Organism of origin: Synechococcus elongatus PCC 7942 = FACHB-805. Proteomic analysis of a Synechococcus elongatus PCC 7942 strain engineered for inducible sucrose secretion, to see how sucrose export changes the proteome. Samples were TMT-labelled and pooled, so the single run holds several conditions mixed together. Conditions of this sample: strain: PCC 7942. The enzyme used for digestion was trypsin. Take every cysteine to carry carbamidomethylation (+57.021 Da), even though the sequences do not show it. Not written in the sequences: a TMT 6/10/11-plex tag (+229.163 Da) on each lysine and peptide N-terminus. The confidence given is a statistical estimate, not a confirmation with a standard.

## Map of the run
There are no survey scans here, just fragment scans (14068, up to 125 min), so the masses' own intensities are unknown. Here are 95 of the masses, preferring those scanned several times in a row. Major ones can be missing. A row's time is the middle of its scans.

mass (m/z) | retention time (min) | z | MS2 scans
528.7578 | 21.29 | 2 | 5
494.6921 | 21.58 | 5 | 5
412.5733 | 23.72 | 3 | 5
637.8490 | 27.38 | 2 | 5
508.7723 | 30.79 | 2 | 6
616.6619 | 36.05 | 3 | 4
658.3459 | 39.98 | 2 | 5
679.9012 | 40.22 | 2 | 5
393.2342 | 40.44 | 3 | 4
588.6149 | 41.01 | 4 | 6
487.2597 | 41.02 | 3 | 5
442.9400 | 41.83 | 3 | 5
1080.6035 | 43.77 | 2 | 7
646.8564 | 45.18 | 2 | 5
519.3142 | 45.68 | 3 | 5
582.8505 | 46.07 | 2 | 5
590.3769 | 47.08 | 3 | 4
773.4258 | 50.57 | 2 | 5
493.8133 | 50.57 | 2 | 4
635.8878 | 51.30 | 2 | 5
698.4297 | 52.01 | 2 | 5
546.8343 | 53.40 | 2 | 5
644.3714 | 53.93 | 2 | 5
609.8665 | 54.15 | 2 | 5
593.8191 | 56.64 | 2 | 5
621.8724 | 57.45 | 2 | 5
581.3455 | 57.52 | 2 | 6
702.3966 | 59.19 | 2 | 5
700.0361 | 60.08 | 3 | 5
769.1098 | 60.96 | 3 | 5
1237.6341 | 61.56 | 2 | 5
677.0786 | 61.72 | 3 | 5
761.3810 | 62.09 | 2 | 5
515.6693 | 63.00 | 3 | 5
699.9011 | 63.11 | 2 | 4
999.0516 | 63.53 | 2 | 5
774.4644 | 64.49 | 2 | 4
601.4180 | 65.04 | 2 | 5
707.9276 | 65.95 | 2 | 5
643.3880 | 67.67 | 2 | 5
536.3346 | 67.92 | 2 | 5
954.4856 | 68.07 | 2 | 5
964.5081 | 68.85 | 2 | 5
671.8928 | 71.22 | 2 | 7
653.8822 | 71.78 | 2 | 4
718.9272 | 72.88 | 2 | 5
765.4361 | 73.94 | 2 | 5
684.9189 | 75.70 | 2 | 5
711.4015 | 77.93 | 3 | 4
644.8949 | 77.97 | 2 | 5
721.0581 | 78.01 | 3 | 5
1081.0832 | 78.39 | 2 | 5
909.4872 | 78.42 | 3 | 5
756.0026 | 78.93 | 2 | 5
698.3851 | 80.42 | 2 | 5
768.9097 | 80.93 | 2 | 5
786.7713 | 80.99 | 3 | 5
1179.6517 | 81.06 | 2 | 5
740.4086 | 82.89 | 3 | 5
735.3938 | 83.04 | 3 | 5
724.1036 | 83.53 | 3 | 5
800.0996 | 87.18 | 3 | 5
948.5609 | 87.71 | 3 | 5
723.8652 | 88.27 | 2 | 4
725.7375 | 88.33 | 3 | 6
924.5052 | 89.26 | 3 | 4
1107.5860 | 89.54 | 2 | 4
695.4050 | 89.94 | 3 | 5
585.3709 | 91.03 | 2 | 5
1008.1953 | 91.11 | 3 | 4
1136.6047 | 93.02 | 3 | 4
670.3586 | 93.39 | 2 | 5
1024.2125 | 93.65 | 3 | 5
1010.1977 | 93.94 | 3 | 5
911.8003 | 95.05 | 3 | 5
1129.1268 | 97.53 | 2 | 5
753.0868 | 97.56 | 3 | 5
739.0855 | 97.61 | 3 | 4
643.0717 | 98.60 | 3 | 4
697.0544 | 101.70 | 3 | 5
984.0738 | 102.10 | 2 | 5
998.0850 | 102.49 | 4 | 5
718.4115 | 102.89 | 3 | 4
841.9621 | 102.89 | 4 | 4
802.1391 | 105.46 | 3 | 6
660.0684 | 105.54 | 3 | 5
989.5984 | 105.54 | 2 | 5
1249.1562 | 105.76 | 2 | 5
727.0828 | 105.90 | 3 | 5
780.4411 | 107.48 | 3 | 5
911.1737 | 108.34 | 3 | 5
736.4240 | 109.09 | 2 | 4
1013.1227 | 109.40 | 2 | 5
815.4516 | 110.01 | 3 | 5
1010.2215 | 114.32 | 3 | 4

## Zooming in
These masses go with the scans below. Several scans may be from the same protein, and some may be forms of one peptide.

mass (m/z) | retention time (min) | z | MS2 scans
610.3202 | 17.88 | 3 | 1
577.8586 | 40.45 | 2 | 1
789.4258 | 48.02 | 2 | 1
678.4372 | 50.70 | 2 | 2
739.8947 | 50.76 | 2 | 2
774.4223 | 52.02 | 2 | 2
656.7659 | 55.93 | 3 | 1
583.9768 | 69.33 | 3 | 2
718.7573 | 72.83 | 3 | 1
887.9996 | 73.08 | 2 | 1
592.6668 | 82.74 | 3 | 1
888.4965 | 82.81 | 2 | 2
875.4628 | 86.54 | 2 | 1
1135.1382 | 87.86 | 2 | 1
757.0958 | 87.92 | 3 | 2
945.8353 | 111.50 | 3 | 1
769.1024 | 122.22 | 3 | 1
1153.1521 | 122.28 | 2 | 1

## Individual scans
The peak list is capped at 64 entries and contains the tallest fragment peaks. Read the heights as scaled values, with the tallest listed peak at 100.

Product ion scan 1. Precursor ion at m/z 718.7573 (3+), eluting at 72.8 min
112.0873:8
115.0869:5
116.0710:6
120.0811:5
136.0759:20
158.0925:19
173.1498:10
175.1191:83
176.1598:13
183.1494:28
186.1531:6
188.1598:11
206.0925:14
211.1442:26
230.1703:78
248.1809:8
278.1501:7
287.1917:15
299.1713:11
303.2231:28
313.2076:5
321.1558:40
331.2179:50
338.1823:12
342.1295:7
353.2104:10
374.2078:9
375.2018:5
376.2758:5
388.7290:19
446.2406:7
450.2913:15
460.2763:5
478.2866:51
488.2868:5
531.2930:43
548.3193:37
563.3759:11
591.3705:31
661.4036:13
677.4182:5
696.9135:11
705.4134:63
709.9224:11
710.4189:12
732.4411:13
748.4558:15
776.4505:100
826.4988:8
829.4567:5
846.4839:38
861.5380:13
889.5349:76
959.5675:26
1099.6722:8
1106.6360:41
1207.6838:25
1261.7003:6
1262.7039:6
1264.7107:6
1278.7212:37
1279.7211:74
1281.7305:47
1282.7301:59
Ion assignments:
230.1703: tag ion
376.2758: y1
826.4988: b6
Best candidate: LVAQANPEDVLQTAVK
Confidence: 60%
From: Methyl-accepting chemotaxis sensory transducer with phytochrome sensor (Synpcc7942_0858, Q31PY1), if the peptide is right
Probable second peptide in the scan: TFINALPIYR (2+), giving y1 175.1191, y2 338.1823, b2 478.2866, y4 548.3193, b3 591.3705, y5 661.4036, b4 705.4134, y6 732.4411, b5 776.4505, y7 846.4839, b6 889.5349, y8 959.5675, b8 1099.6722, y9 1106.6360

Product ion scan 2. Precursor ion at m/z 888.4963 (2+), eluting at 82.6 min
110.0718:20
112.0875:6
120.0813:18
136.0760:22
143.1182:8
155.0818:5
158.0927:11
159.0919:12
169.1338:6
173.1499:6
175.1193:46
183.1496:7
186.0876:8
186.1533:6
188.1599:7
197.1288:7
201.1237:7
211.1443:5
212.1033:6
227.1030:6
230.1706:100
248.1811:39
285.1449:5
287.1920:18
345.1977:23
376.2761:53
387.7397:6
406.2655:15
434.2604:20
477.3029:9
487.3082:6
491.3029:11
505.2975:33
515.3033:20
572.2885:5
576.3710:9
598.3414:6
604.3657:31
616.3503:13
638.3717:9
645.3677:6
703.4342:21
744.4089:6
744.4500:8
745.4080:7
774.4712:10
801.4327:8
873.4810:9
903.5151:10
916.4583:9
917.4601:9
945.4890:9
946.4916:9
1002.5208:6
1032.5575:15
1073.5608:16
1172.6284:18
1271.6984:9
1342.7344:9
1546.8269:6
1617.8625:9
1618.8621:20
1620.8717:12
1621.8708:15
Ion assignments:
112.0875: immonium R-NH3
120.0813: immonium F
158.0927: y1-NH3
175.1193: y1
230.1706: tag ion
287.1920: b1
406.2655: a2
434.2604: b2
477.3029: a3
505.2975: b3
576.3710: a4
604.3657: b4
645.3677: y6
703.4342: b5
745.4080: y14 2+
774.4712: b6
873.4810: y8
903.5151: b7
1002.5208: y9
1032.5575: b8
1073.5608: y10
1172.6284: y11
1271.6984: y12
1342.7344: y13
Best candidate: GFAVVAEEVGQLATR
Confidence: 99%
From: Methyl-accepting chemotaxis sensory transducer with phytochrome sensor (Synpcc7942_0858, Q31PY1)

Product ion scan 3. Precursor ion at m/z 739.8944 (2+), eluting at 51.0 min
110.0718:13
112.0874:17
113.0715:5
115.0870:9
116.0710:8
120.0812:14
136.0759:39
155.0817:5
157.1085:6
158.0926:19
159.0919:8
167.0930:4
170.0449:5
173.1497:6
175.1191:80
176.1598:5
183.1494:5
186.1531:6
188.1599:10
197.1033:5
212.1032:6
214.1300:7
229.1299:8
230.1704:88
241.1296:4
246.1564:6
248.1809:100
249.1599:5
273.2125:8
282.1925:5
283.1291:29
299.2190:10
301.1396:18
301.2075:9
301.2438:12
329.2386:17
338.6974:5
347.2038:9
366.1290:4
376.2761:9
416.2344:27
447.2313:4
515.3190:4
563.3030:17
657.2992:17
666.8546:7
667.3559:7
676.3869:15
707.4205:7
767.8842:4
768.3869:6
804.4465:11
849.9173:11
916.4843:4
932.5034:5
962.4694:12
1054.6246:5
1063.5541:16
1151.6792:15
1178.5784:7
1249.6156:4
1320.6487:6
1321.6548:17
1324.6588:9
Ion assignments:
112.0874: immonium R-NH3
120.0812: immonium F
157.1085: y1-H2O
158.0926: y1-NH3
175.1191: y1
229.1299: y2-NH3
230.1704: tag ion
246.1564: y2
273.2125: a1
301.2075: b1
347.2038: y3
416.2344: b2
563.3030: b3
676.3869: b4
804.4465: b5
916.4843: y8
932.5034: b6
1063.5541: y9
1178.5784: y10
Best candidate: ADFLQQAETAR
Confidence: 99%
From: Methyl-accepting chemotaxis sensory transducer with phytochrome sensor (Synpcc7942_0858, Q31PY1)

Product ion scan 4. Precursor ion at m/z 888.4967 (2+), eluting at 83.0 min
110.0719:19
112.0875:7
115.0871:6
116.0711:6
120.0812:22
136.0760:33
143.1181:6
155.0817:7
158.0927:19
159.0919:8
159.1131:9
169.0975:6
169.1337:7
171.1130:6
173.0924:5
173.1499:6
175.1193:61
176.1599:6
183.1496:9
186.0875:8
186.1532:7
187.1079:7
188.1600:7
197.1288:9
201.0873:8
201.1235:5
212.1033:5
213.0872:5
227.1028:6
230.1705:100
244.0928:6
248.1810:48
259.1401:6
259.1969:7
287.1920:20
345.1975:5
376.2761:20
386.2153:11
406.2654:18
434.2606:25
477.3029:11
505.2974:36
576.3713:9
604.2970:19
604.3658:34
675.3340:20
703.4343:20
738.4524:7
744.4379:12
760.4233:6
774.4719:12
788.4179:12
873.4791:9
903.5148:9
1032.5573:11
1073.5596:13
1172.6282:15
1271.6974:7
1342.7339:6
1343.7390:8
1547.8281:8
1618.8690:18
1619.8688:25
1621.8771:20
Same precursor as scan 2 and at about the same time. Recurring here: that scan's b7, b8, y1, y8, y10, y11, y12 and y13.
Ion assignments:
112.0875: immonium R-NH3
120.0812: immonium F
143.1181: internal AV-CO
155.0817: internal AT-H2O
158.0927: y1-NH3
171.1130: internal AV
173.0924: internal AT
175.1193: y1
186.0875: internal GQ
201.0873: internal AE
230.1705: tag ion
259.1401: y2-NH3
259.1969: a1
287.1920: b1
406.2654: a2
434.2606: b2
477.3029: a3
505.2974: b3
576.3713: a4
604.3658: b4
703.4343: b5
744.4379: y7
774.4719: b6
873.4791: y8
903.5148: b7
1032.5573: b8
1073.5596: y10
1172.6282: y11
1271.6974: y12
1342.7339: y13
1343.7390: y13 M+1
Best candidate: GFAVVAEEVGQLATR
Confidence: 99%
From: Methyl-accepting chemotaxis sensory transducer with phytochrome sensor (Synpcc7942_0858, Q31PY1)

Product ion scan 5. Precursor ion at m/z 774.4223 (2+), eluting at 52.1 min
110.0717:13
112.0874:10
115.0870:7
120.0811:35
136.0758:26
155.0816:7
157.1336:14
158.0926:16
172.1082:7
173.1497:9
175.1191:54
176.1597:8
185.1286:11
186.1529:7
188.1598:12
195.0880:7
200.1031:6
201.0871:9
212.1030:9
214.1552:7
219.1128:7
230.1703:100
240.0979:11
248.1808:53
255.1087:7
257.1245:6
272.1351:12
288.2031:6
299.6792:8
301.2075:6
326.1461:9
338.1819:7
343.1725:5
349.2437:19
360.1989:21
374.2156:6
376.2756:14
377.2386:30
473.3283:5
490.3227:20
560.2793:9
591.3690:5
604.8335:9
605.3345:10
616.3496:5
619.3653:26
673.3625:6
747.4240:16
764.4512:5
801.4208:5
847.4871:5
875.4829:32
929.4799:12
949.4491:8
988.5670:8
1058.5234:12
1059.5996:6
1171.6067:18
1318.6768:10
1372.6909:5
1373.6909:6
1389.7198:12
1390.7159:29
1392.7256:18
Ion assignments:
112.0874: immonium R-NH3
120.0811: immonium F
157.1336: internal IA-CO
158.0926: y1-NH3
175.1191: y1
185.1286: internal IA
201.0871: internal AE
230.1703: tag ion
257.1245: internal QQ
272.1351: y2-NH3
343.1725: y3-NH3
349.2437: a1
360.1989: y3
377.2386: b1
490.3227: b2
560.2793: y5
591.3690: a3
619.3653: b3
673.3625: y6
747.4240: b4
801.4208: y7
847.4871: a5
875.4829: b5
929.4799: y8
988.5670: b6
1058.5234: y9
1059.5996: b7
1171.6067: y10
Best candidate: FLEQQIAEANR
Confidence: 99%
From: Methyl-accepting chemotaxis sensory transducer with phytochrome sensor (Synpcc7942_0858, Q31PY1)

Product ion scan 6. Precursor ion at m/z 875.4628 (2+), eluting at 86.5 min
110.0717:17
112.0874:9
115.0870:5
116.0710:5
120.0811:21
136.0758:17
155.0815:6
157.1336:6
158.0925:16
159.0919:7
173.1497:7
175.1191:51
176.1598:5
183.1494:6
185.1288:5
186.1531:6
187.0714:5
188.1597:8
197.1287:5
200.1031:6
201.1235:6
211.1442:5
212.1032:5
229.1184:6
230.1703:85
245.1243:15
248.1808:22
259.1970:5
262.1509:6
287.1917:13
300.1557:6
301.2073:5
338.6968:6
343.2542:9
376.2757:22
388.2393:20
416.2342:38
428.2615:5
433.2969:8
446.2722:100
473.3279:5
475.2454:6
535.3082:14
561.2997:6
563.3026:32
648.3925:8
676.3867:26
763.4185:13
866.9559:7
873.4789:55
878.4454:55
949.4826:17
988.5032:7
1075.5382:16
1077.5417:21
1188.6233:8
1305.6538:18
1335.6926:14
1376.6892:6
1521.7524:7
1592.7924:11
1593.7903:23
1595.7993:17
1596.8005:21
Against scan 3, this peptide measures about 271.14 Da heavier. The peaks in common include that scan's b1, b2, b3, b4 and y1.
Ion assignments:
112.0874: immonium R-NH3
120.0811: immonium F
158.0925: y1-NH3
175.1191: y1
230.1703: tag ion
301.2073: b1
388.2393: a2
416.2342: b2
535.3082: a3
563.3026: b3
648.3925: a4
676.3867: b4
Best candidate: ADFLQQAETARDR
Confidence: 90%
From: Methyl-accepting chemotaxis sensory transducer with phytochrome sensor (Synpcc7942_0858, Q31PY1)
Probable second peptide in the scan: GEFLSDAQLDALSR (2+), giving y2 262.1509, y4 446.2722, y5 561.2997, b5 763.4185, y8 873.4789, b6 878.4454, b7 949.4826, y9 988.5032, y10 1075.5382, b8 1077.5417, y11 1188.6233, b10 1305.6538, y12 1335.6926, b11 1376.6892

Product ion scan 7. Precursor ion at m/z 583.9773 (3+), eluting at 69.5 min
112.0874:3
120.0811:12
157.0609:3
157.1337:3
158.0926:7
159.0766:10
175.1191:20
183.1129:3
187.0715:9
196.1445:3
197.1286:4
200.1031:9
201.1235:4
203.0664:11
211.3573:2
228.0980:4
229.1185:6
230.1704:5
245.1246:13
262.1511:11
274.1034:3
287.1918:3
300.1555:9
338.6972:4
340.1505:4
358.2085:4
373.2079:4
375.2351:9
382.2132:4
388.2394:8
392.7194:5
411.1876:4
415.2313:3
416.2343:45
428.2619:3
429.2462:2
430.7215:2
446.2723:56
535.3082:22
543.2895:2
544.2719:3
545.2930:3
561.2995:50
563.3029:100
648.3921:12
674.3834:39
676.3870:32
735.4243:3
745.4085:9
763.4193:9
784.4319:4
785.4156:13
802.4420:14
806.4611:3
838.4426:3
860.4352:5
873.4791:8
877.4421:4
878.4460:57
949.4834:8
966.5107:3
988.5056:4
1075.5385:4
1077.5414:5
The same neutral mass as scan 6, at another charge, but 17 min earlier. The peaks in common include that scan's b2, b3, b4 and y1.
Ion assignments:
112.0874: immonium R-NH3
120.0811: immonium F
158.0926: y1-NH3
175.1191: y1
230.1704: tag ion
388.2394: a2
416.2343: b2
535.3082: a3
545.2930: b3-H2O
563.3029: b3
648.3921: a4
676.3870: b4
Best candidate: ADFLQQAETARDR
Confidence: 85%
From: Methyl-accepting chemotaxis sensory transducer with phytochrome sensor (Synpcc7942_0858, Q31PY1)
Probable second peptide in the scan: GEFLSDAQLDALSR (3+), giving y2 262.1511, y3 375.2351, y4 446.2723, y5 561.2995, y6 674.3834, b5 763.4193, y7 802.4420, y8 873.4791, b6 878.4460, b7 949.4834, y9 988.5056, y10 1075.5385, b8 1077.5414

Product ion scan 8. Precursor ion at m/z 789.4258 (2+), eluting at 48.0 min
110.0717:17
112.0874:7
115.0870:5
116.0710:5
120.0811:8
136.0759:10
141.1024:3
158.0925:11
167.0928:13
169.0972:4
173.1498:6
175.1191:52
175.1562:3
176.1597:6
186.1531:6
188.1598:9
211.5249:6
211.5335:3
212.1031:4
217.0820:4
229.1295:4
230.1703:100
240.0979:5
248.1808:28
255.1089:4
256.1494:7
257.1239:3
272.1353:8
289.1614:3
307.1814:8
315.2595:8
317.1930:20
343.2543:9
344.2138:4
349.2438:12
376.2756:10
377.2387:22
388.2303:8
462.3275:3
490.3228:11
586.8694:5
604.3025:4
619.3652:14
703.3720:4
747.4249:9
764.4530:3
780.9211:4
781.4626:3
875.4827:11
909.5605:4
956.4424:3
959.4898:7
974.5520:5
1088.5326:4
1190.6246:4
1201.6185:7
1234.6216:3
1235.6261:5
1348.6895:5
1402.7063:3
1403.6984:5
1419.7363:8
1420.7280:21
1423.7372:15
Ion assignments:
112.0874: immonium R-NH3
120.0811: immonium F
158.0925: y1-NH3
175.1191: y1
230.1703: tag ion
272.1353: y2-NH3
289.1614: y2
349.2438: a1
377.2387: b1
388.2303: y3
462.3275: a2
490.3228: b2
604.3025: y5
619.3652: b3
703.3720: y6
747.4249: b4
780.9211: precursor-NH3 2+
875.4827: b5
959.4898: y8
974.5520: b6
1088.5326: y9
1190.6246: b8
1201.6185: y10
Best candidate: FLEQQVSEVNR
Confidence: 99%
From: Methyl-accepting chemotaxis sensory transducer with phytochrome sensor (Synpcc7942_0858, Q31PY1)

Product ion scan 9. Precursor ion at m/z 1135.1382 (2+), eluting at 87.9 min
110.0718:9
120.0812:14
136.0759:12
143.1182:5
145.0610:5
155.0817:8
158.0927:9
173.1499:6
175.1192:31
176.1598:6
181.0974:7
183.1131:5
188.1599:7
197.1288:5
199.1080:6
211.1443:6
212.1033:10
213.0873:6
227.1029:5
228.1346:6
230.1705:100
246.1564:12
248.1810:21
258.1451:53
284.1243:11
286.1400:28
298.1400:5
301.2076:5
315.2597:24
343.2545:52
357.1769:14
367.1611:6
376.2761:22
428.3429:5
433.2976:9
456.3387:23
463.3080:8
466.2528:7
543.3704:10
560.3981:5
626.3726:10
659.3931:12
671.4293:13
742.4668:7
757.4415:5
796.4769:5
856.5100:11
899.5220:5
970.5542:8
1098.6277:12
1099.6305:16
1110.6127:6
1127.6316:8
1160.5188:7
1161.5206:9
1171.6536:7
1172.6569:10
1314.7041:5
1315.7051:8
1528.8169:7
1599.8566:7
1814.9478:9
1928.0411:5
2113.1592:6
Ion assignments:
158.0927: y1-NH3
175.1192: y1
230.1705: tag ion
246.1564: y2
315.2597: a1
343.2545: b1
357.1769: internal VQE
428.3429: a2
456.3387: b2
543.3704: b3
671.4293: b4
742.4668: b5
856.5100: b6
1098.6277: y10
1099.6305: y10 M+1
1171.6536: b9
1172.6569: b9 M+1
1314.7041: y12
1315.7051: y12 M+1
Best candidate: LISQANVTDVLNVAVQEAR
Confidence: 99%
From: Methyl-accepting chemotaxis sensory transducer with phytochrome sensor (Synpcc7942_0858, Q31PY1)

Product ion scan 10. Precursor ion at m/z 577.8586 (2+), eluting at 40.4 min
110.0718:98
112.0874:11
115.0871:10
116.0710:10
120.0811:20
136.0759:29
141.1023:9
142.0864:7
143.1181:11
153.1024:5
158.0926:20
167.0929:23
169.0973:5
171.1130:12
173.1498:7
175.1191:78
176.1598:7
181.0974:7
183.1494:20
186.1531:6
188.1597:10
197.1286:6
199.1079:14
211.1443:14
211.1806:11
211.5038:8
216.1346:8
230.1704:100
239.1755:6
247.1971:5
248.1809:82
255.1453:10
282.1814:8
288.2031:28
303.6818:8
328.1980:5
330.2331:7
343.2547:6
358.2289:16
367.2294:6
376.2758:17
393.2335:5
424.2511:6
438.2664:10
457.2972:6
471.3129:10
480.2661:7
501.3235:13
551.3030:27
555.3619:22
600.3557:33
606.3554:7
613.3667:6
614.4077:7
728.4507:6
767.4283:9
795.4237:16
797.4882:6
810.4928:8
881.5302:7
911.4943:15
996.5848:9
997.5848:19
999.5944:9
Ion assignments:
112.0874: immonium R-NH3
158.0926: y1-NH3
175.1191: y1
230.1704: tag ion
282.1814: internal PIA
328.1980: y3-NH3
330.2331: a1
358.2289: b1
471.3129: b2
555.3619: y5
600.3557: b3
797.4882: y7
810.4928: b5
881.5302: b6
Best candidate: QLEPIAVR
Confidence: 99%
From: Methyl-accepting chemotaxis sensory transducer with phytochrome sensor (Synpcc7942_0858, Q31PY1)

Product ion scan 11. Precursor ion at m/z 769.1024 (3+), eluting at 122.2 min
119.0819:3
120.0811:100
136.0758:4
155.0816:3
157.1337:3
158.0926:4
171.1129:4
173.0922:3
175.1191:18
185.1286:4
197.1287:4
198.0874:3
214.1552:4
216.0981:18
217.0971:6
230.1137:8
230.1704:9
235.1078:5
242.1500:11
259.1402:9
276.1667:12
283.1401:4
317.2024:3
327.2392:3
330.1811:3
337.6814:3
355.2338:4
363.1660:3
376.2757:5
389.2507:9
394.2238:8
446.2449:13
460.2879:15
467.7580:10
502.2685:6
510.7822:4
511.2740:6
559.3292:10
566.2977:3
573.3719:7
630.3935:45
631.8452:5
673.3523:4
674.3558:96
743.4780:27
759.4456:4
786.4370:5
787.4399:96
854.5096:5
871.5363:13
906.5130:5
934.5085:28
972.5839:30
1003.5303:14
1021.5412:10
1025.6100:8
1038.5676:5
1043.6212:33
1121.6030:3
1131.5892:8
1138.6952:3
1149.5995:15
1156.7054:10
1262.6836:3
Ion assignments:
120.0811: immonium F
155.0816: internal AT-H2O
157.1337: internal LA-CO
158.0926: y1-NH3
171.1129: internal LG
173.0922: internal AT
175.1191: y1
185.1286: internal LA
198.0874: internal SQ-H2O
214.1552: internal QL-CO
216.0981: internal SQ
217.0971: internal FS-H2O
230.1137: internal TQ
230.1704: tag ion
235.1078: internal FS
242.1500: internal QL
259.1402: y2-NH3
276.1667: y2
317.2024: b1
355.2338: internal LGLA
363.1660: internal FSQ
389.2507: y3
446.2449: b2
460.2879: y4
559.3292: b3
573.3719: y5
630.3935: y6
674.3558: b4
743.4780: y7
759.4456: a5
787.4399: b5
854.5096: y8-NH3
871.5363: y8
906.5130: a6
934.5085: b6
972.5839: y9
1003.5303: b7-H2O
1021.5412: b7
1025.6100: y10-H2O
1043.6212: y10
1121.6030: a8
1131.5892: b8-H2O
1138.6952: y11-H2O
1149.5995: b8
1156.7054: y11
1262.6836: b9
Best candidate: SEIDLFSQLATQLGLAITR
Confidence: 99%
From: Methyl-accepting chemotaxis sensory transducer with phytochrome sensor (Synpcc7942_0858, Q31PY1)

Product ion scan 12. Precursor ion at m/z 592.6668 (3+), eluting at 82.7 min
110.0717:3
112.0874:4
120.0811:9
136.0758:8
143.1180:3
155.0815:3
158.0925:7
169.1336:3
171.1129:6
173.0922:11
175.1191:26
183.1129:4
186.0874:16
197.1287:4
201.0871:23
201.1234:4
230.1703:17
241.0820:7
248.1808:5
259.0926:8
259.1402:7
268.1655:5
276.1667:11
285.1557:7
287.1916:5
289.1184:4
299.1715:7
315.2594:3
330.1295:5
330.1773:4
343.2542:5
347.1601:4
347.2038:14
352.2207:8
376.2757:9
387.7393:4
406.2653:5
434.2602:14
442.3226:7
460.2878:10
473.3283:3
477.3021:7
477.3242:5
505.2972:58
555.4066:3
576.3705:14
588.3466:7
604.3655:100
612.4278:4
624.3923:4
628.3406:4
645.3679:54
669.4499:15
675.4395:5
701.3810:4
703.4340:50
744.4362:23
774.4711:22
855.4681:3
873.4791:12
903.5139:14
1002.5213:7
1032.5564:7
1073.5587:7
The same neutral mass as scan 4, in a different charge state and at about the same time. The peaks in common include scan 4's b5, b6, b7, b8, y1, y7, y8 and y10.
Ion assignments:
112.0874: immonium R-NH3
120.0811: immonium F
143.1180: internal AV-CO
155.0815: internal AT-H2O
158.0925: y1-NH3
171.1129: internal AV
173.0922: internal AT
175.1191: y1
186.0874: internal GQ
201.0871: internal AE
230.1703: tag ion
241.0820: internal EE-H2O
259.0926: internal EE
259.1402: y2-NH3
276.1667: y2
285.1557: internal VGQ
287.1916: b1
299.1715: internal GQL
330.1295: internal AEE
330.1773: y3-NH3
347.2038: y3
406.2653: a2
434.2602: b2
460.2878: y4
477.3021: a3
505.2972: b3
576.3705: a4
588.3466: y5
604.3655: b4
628.3406: y6-NH3
645.3679: y6
675.4395: a5
703.4340: b5
744.4362: y7
774.4711: b6
855.4681: y8-H2O
873.4791: y8
903.5139: b7
1002.5213: y9
1032.5564: b8
1073.5587: y10
Best candidate: GFAVVAEEVGQLATR
Confidence: 99%
From: Methyl-accepting chemotaxis sensory transducer with phytochrome sensor (Synpcc7942_0858, Q31PY1)

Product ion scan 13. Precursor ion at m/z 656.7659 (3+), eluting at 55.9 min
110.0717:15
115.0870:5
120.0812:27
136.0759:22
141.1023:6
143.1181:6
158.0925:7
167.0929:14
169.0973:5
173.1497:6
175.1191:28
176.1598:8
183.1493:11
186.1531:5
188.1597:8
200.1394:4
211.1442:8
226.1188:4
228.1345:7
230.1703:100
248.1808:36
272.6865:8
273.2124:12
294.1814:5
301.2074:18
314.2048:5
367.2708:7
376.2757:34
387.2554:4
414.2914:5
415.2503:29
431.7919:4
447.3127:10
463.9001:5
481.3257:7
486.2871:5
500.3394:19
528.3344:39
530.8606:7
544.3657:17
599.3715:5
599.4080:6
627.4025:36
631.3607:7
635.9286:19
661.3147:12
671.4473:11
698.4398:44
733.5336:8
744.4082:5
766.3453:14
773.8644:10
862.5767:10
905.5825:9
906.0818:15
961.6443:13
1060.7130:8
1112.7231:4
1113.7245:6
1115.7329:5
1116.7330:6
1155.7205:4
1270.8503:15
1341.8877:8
Ion assignments:
141.1023: internal AP-CO
169.0973: internal AP
183.1493: internal PI-CO
200.1394: internal NL-CO
211.1442: internal PI
228.1345: internal NL
230.1703: tag ion
273.2124: a1
301.2074: b1
367.2708: y2 2+
376.2757: y1
387.2554: a2
415.2503: b2
431.7919: y3 2+
481.3257: y4 2+
500.3394: a3
528.3344: b3
530.8606: y5 2+
599.4080: a4
627.4025: b4
635.9286: y7 2+
671.4473: y8 2+
698.4398: b5
733.5336: y2
862.5767: y3
961.6443: y4
1060.7130: y5
1270.8503: y7
1341.8877: y8
Best candidate: ANLVAPIVVEKK
Confidence: 99%
From: Methyl-accepting chemotaxis sensory transducer with phytochrome sensor (Synpcc7942_0858, Q31PY1)

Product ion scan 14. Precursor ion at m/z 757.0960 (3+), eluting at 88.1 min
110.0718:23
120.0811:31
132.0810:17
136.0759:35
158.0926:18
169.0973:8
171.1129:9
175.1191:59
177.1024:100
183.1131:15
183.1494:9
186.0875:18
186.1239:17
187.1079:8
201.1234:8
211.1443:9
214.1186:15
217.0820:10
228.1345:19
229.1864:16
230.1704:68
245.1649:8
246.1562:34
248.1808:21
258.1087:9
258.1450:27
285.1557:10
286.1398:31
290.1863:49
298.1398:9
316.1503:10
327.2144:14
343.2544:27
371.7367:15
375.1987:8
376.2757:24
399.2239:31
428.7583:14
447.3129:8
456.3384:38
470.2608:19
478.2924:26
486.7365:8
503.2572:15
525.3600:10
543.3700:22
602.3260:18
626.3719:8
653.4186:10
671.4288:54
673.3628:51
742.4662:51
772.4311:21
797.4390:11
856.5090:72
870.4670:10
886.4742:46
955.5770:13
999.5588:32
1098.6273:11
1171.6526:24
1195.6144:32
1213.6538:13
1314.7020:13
Same neutral mass as scan 9, at another charge and at about the same time. Shared peaks include scan 9's b4, b5, b6, b9, y1, y2, y10 and y12.
Ion assignments:
158.0926: y1-NH3
171.1129: internal VA
175.1191: y1
183.1131: internal IS-H2O
186.0875: internal AN
186.1239: internal NV-CO
201.1234: internal IS
214.1186: internal NV
217.0820: internal TD
228.1345: internal LN
230.1704: tag ion
246.1562: y2
258.1087: internal QE
285.1557: internal ANV
298.1398: internal VTD-H2O
316.1503: internal VTD
343.2544: b1
375.1987: y3
456.3384: b2
503.2572: y4
525.3600: b3-H2O
543.3700: b3
602.3260: y5
653.4186: b4-H2O
671.4288: b4
673.3628: y6
742.4662: b5
772.4311: y7
856.5090: b6
886.4742: y8
955.5770: b7
999.5588: y9
1098.6273: y10
1171.6526: b9
1213.6538: y11
1314.7020: y12
Best candidate: LISQANVTDVLNVAVQEAR
Confidence: 99%
From: Methyl-accepting chemotaxis sensory transducer with phytochrome sensor (Synpcc7942_0858, Q31PY1)

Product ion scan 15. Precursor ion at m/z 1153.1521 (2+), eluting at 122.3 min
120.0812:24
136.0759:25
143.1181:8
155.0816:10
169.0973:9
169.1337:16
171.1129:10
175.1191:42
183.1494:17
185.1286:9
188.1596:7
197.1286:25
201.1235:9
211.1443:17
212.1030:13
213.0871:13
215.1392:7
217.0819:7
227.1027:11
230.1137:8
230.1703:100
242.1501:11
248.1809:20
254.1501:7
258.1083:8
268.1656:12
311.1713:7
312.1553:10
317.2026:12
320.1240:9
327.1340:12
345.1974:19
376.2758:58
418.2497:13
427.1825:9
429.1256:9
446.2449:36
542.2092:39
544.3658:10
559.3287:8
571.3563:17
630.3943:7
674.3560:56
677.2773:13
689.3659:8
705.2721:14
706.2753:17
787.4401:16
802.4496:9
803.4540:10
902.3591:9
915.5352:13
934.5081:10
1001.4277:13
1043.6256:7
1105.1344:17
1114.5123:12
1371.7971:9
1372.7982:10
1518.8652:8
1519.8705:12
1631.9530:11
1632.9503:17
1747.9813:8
The same neutral mass as scan 11, at another charge and at about the same time. Recurring here: scan 11's b2, b3, b4, b5, b6, y1, y6 and y10.
Ion assignments:
120.0812: immonium F
175.1191: y1
230.1703: tag ion
242.1501: internal GLA
317.2026: b1
418.2497: a2
446.2449: b2
559.3287: b3
630.3943: y6
674.3560: b4
787.4401: b5
934.5081: b6
1043.6256: y10
1371.7971: y13
1372.7982: y13 M+1
1518.8652: y14
1519.8705: y14 M+1
1631.9530: y15
1632.9503: y15 M+1
Best candidate: SEIDLFSQLATQLGLAITR
Confidence: 99%
From: Methyl-accepting chemotaxis sensory transducer with phytochrome sensor (Synpcc7942_0858, Q31PY1)

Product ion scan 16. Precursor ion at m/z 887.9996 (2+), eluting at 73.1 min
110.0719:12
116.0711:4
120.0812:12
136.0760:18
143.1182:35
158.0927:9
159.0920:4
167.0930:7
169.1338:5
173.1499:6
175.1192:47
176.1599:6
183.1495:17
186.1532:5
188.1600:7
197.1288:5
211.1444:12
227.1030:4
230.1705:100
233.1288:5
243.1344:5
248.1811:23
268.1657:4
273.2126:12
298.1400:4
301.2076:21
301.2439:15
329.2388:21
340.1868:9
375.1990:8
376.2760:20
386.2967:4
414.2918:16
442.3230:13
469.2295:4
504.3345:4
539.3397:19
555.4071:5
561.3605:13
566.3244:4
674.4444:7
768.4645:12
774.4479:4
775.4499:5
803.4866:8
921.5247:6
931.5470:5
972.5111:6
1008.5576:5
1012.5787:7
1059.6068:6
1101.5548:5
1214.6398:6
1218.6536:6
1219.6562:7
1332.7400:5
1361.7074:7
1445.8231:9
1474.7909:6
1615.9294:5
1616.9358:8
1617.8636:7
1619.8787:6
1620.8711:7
Ion assignments:
120.0812: immonium F
158.0927: y1-NH3
175.1192: y1
230.1705: tag ion
273.2126: a1
301.2076: b1
375.1990: y3
386.2967: a2
414.2918: b2
561.3605: b3
674.4444: b4
803.4866: b5
931.5470: b6
972.5111: y8
1059.6068: b7
1101.5548: y9
1214.6398: y10
1361.7074: y11
1474.7909: y12
Best candidate: ALFLEQQVIEAER
Confidence: 99%
From: Methyl-accepting chemotaxis sensory transducer with phytochrome sensor (Synpcc7942_0858, Q31PY1)

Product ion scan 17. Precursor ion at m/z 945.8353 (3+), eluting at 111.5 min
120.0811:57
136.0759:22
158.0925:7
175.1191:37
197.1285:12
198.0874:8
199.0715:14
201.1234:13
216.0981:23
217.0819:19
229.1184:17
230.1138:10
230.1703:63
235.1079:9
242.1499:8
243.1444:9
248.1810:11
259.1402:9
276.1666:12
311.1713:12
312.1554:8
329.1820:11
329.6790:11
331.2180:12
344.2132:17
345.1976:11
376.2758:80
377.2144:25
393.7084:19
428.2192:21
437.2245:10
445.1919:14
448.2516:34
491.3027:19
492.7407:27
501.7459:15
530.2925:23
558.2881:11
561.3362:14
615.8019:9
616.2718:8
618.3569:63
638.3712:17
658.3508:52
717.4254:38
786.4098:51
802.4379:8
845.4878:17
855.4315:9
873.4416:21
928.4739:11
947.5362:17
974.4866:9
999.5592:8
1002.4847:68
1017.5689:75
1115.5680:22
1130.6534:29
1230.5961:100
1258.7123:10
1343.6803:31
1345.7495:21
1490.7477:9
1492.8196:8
Ion assignments:
120.0811: immonium F
158.0925: y1-NH3
175.1191: y1
198.0874: internal QS-H2O
199.0715: internal SE-H2O
201.1234: internal ID-CO
216.0981: internal QS
217.0819: internal SE
229.1184: internal ID
230.1138: internal TQ
230.1703: tag ion
235.1079: internal FS
242.1499: internal QL
259.1402: y2-NH3
276.1666: y2
311.1713: internal SQL-H2O
329.1820: internal SQL
344.2132: b1
377.2144: y3
445.1919: internal SEID
448.2516: y4
530.2925: b2
561.3362: y5
618.3569: y6
658.3508: b3
717.4254: y7
786.4098: b4
845.4878: y8
855.4315: b5-H2O
873.4416: b5
974.4866: a6
999.5592: y10-H2O
1002.4847: b6
1017.5689: y10
1115.5680: b7
1130.6534: y11
1230.5961: b8
1258.7123: y12
1343.6803: b9
1345.7495: y13
1490.7477: b10
1492.8196: y14
Best candidate: NWQQSEIDLFSQLATQVGLATTR
Confidence: 99%
From: Methyl-accepting chemotaxis sensory transducer with phytochrome sensor (Synpcc7942_0858, Q31PY1)

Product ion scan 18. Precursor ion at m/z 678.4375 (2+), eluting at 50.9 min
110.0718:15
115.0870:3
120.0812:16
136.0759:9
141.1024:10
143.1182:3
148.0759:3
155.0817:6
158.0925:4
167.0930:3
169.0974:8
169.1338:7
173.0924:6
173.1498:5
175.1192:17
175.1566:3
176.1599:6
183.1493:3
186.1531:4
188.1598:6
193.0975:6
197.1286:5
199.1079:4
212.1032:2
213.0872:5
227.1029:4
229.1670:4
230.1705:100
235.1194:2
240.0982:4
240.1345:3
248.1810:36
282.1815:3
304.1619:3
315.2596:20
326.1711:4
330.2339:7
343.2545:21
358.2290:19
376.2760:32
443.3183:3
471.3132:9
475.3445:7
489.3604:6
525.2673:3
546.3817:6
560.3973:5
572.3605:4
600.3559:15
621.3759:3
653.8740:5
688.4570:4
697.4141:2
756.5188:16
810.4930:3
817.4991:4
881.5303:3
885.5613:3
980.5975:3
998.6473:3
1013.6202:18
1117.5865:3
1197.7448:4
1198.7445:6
Ion assignments:
230.1705: tag ion
282.1815: internal PLA
330.2339: y4 2+
358.2290: b1
376.2760: y1
443.3183: a2
471.3132: b2
475.3445: y2
546.3817: y3
572.3605: a3
600.3559: b3
697.4141: b4
756.5188: y5
810.4930: b5
881.5303: b6
885.5613: y6
980.5975: b7
998.6473: y7
Best candidate: QLEPLAVK
Confidence: 99%
From: Methyl-accepting chemotaxis sensory transducer with phytochrome sensor (Synpcc7942_0858, Q31PY1)
Probable second peptide in the scan: IPVEQAIK (2+), giving y2 489.3604, y3 560.3973, y4 688.4570, y5 817.4991, y7 1013.6202

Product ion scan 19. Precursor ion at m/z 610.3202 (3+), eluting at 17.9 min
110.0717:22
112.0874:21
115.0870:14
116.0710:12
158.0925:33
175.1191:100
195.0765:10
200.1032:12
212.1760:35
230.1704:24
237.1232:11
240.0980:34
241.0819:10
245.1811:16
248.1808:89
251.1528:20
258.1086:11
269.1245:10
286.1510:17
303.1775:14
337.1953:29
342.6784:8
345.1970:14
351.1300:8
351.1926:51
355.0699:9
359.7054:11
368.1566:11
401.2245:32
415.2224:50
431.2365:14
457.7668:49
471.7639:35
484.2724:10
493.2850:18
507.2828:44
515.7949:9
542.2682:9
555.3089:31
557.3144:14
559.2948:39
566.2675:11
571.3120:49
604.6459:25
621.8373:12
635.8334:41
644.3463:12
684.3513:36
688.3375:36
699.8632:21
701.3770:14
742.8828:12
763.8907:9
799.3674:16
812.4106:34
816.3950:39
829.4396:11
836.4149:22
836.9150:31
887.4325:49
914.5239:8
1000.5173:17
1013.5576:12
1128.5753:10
Ion assignments:
112.0874: immonium R-NH3
158.0925: y1-NH3
175.1191: y1
200.1032: internal AQ
230.1704: tag ion
240.0980: internal EQ-H2O
251.1528: b2 2+
258.1086: internal EQ
286.1510: y2-NH3
303.1775: y2
342.6784: b4-NH3 2+
345.1970: b1
351.1926: b4 2+
415.2224: b5 2+
431.2365: y3
471.7639: b6 2+
484.2724: b2-NH3
507.2828: b7 2+
542.2682: y4-NH3
555.3089: b3-NH3
559.2948: y4
571.3120: b8 2+
604.6459: precursor-NH3 3+
635.8334: b9 2+
684.3513: b4-NH3
688.3375: y5
699.8632: b10 2+
701.3770: b4
742.8828: y12 2+
763.8907: b11 2+
799.3674: y6-NH3
812.4106: b5-NH3
816.3950: y6
829.4396: b5
887.4325: y7
1000.5173: y8
1013.5576: b7
1128.5753: y9
Best candidate: DRAEQLAQEQQQR
Confidence: 99%
From: Methyl-accepting chemotaxis sensory transducer with phytochrome sensor (Synpcc7942_0858, Q31PY1)

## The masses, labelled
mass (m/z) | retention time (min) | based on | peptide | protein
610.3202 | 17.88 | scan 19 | DRAEQLAQEQQQR | Methyl-accepting chemotaxis sensory transducer with phytochrome sensor (Q31PY1)
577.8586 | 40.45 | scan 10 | QLEPIAVR | Methyl-accepting chemotaxis sensory transducer with phytochrome sensor (Q31PY1)
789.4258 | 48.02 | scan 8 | FLEQQVSEVNR | Methyl-accepting chemotaxis sensory transducer with phytochrome sensor (Q31PY1)
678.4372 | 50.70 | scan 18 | QLEPLAVK | Methyl-accepting chemotaxis sensory transducer with phytochrome sensor (Q31PY1)
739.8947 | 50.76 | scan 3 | ADFLQQAETAR | Methyl-accepting chemotaxis sensory transducer with phytochrome sensor (Q31PY1)
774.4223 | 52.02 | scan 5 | FLEQQIAEANR | Methyl-accepting chemotaxis sensory transducer with phytochrome sensor (Q31PY1)
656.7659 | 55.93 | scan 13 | ANLVAPIVVEKK | Methyl-accepting chemotaxis sensory transducer with phytochrome sensor (Q31PY1)
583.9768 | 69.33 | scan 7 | ADFLQQAETARDR | Methyl-accepting chemotaxis sensory transducer with phytochrome sensor (Q31PY1)
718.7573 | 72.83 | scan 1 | LVAQANPEDVLQTAVK (uncertain) | Methyl-accepting chemotaxis sensory transducer with phytochrome sensor (Q31PY1), if the peptide is right
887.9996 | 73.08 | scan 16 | ALFLEQQVIEAER | Methyl-accepting chemotaxis sensory transducer with phytochrome sensor (Q31PY1)
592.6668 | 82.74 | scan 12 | GFAVVAEEVGQLATR | Methyl-accepting chemotaxis sensory transducer with phytochrome sensor (Q31PY1)
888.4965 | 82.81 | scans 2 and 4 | GFAVVAEEVGQLATR | Methyl-accepting chemotaxis sensory transducer with phytochrome sensor (Q31PY1)
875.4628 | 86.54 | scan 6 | ADFLQQAETARDR | Methyl-accepting chemotaxis sensory transducer with phytochrome sensor (Q31PY1)
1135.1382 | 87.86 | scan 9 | LISQANVTDVLNVAVQEAR | Methyl-accepting chemotaxis sensory transducer with phytochrome sensor (Q31PY1)
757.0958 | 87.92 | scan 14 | LISQANVTDVLNVAVQEAR | Methyl-accepting chemotaxis sensory transducer with phytochrome sensor (Q31PY1)
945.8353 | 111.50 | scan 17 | NWQQSEIDLFSQLATQVGLATTR | Methyl-accepting chemotaxis sensory transducer with phytochrome sensor (Q31PY1)
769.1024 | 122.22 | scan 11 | SEIDLFSQLATQLGLAITR | Methyl-accepting chemotaxis sensory transducer with phytochrome sensor (Q31PY1)
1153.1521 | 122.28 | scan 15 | SEIDLFSQLATQLGLAITR | Methyl-accepting chemotaxis sensory transducer with phytochrome sensor (Q31PY1)

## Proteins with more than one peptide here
- Scans 2, 3, 4, 5, 6, 7, 8, 9, 10, 11, 12, 13, 14, 15, 16, 17, 18 and 19: 13 peptides of Methyl-accepting chemotaxis sensory transducer with phytochrome sensor (Synpcc7942_0858, Q31PY1). These scans cover residues 212-230, 304-311, 361-373, 476-495, 535-545, 682-704, 707-717, 858-876, 1049-1072 and 1266-1280 of its 1406 residues. Scan 1 may belong here too.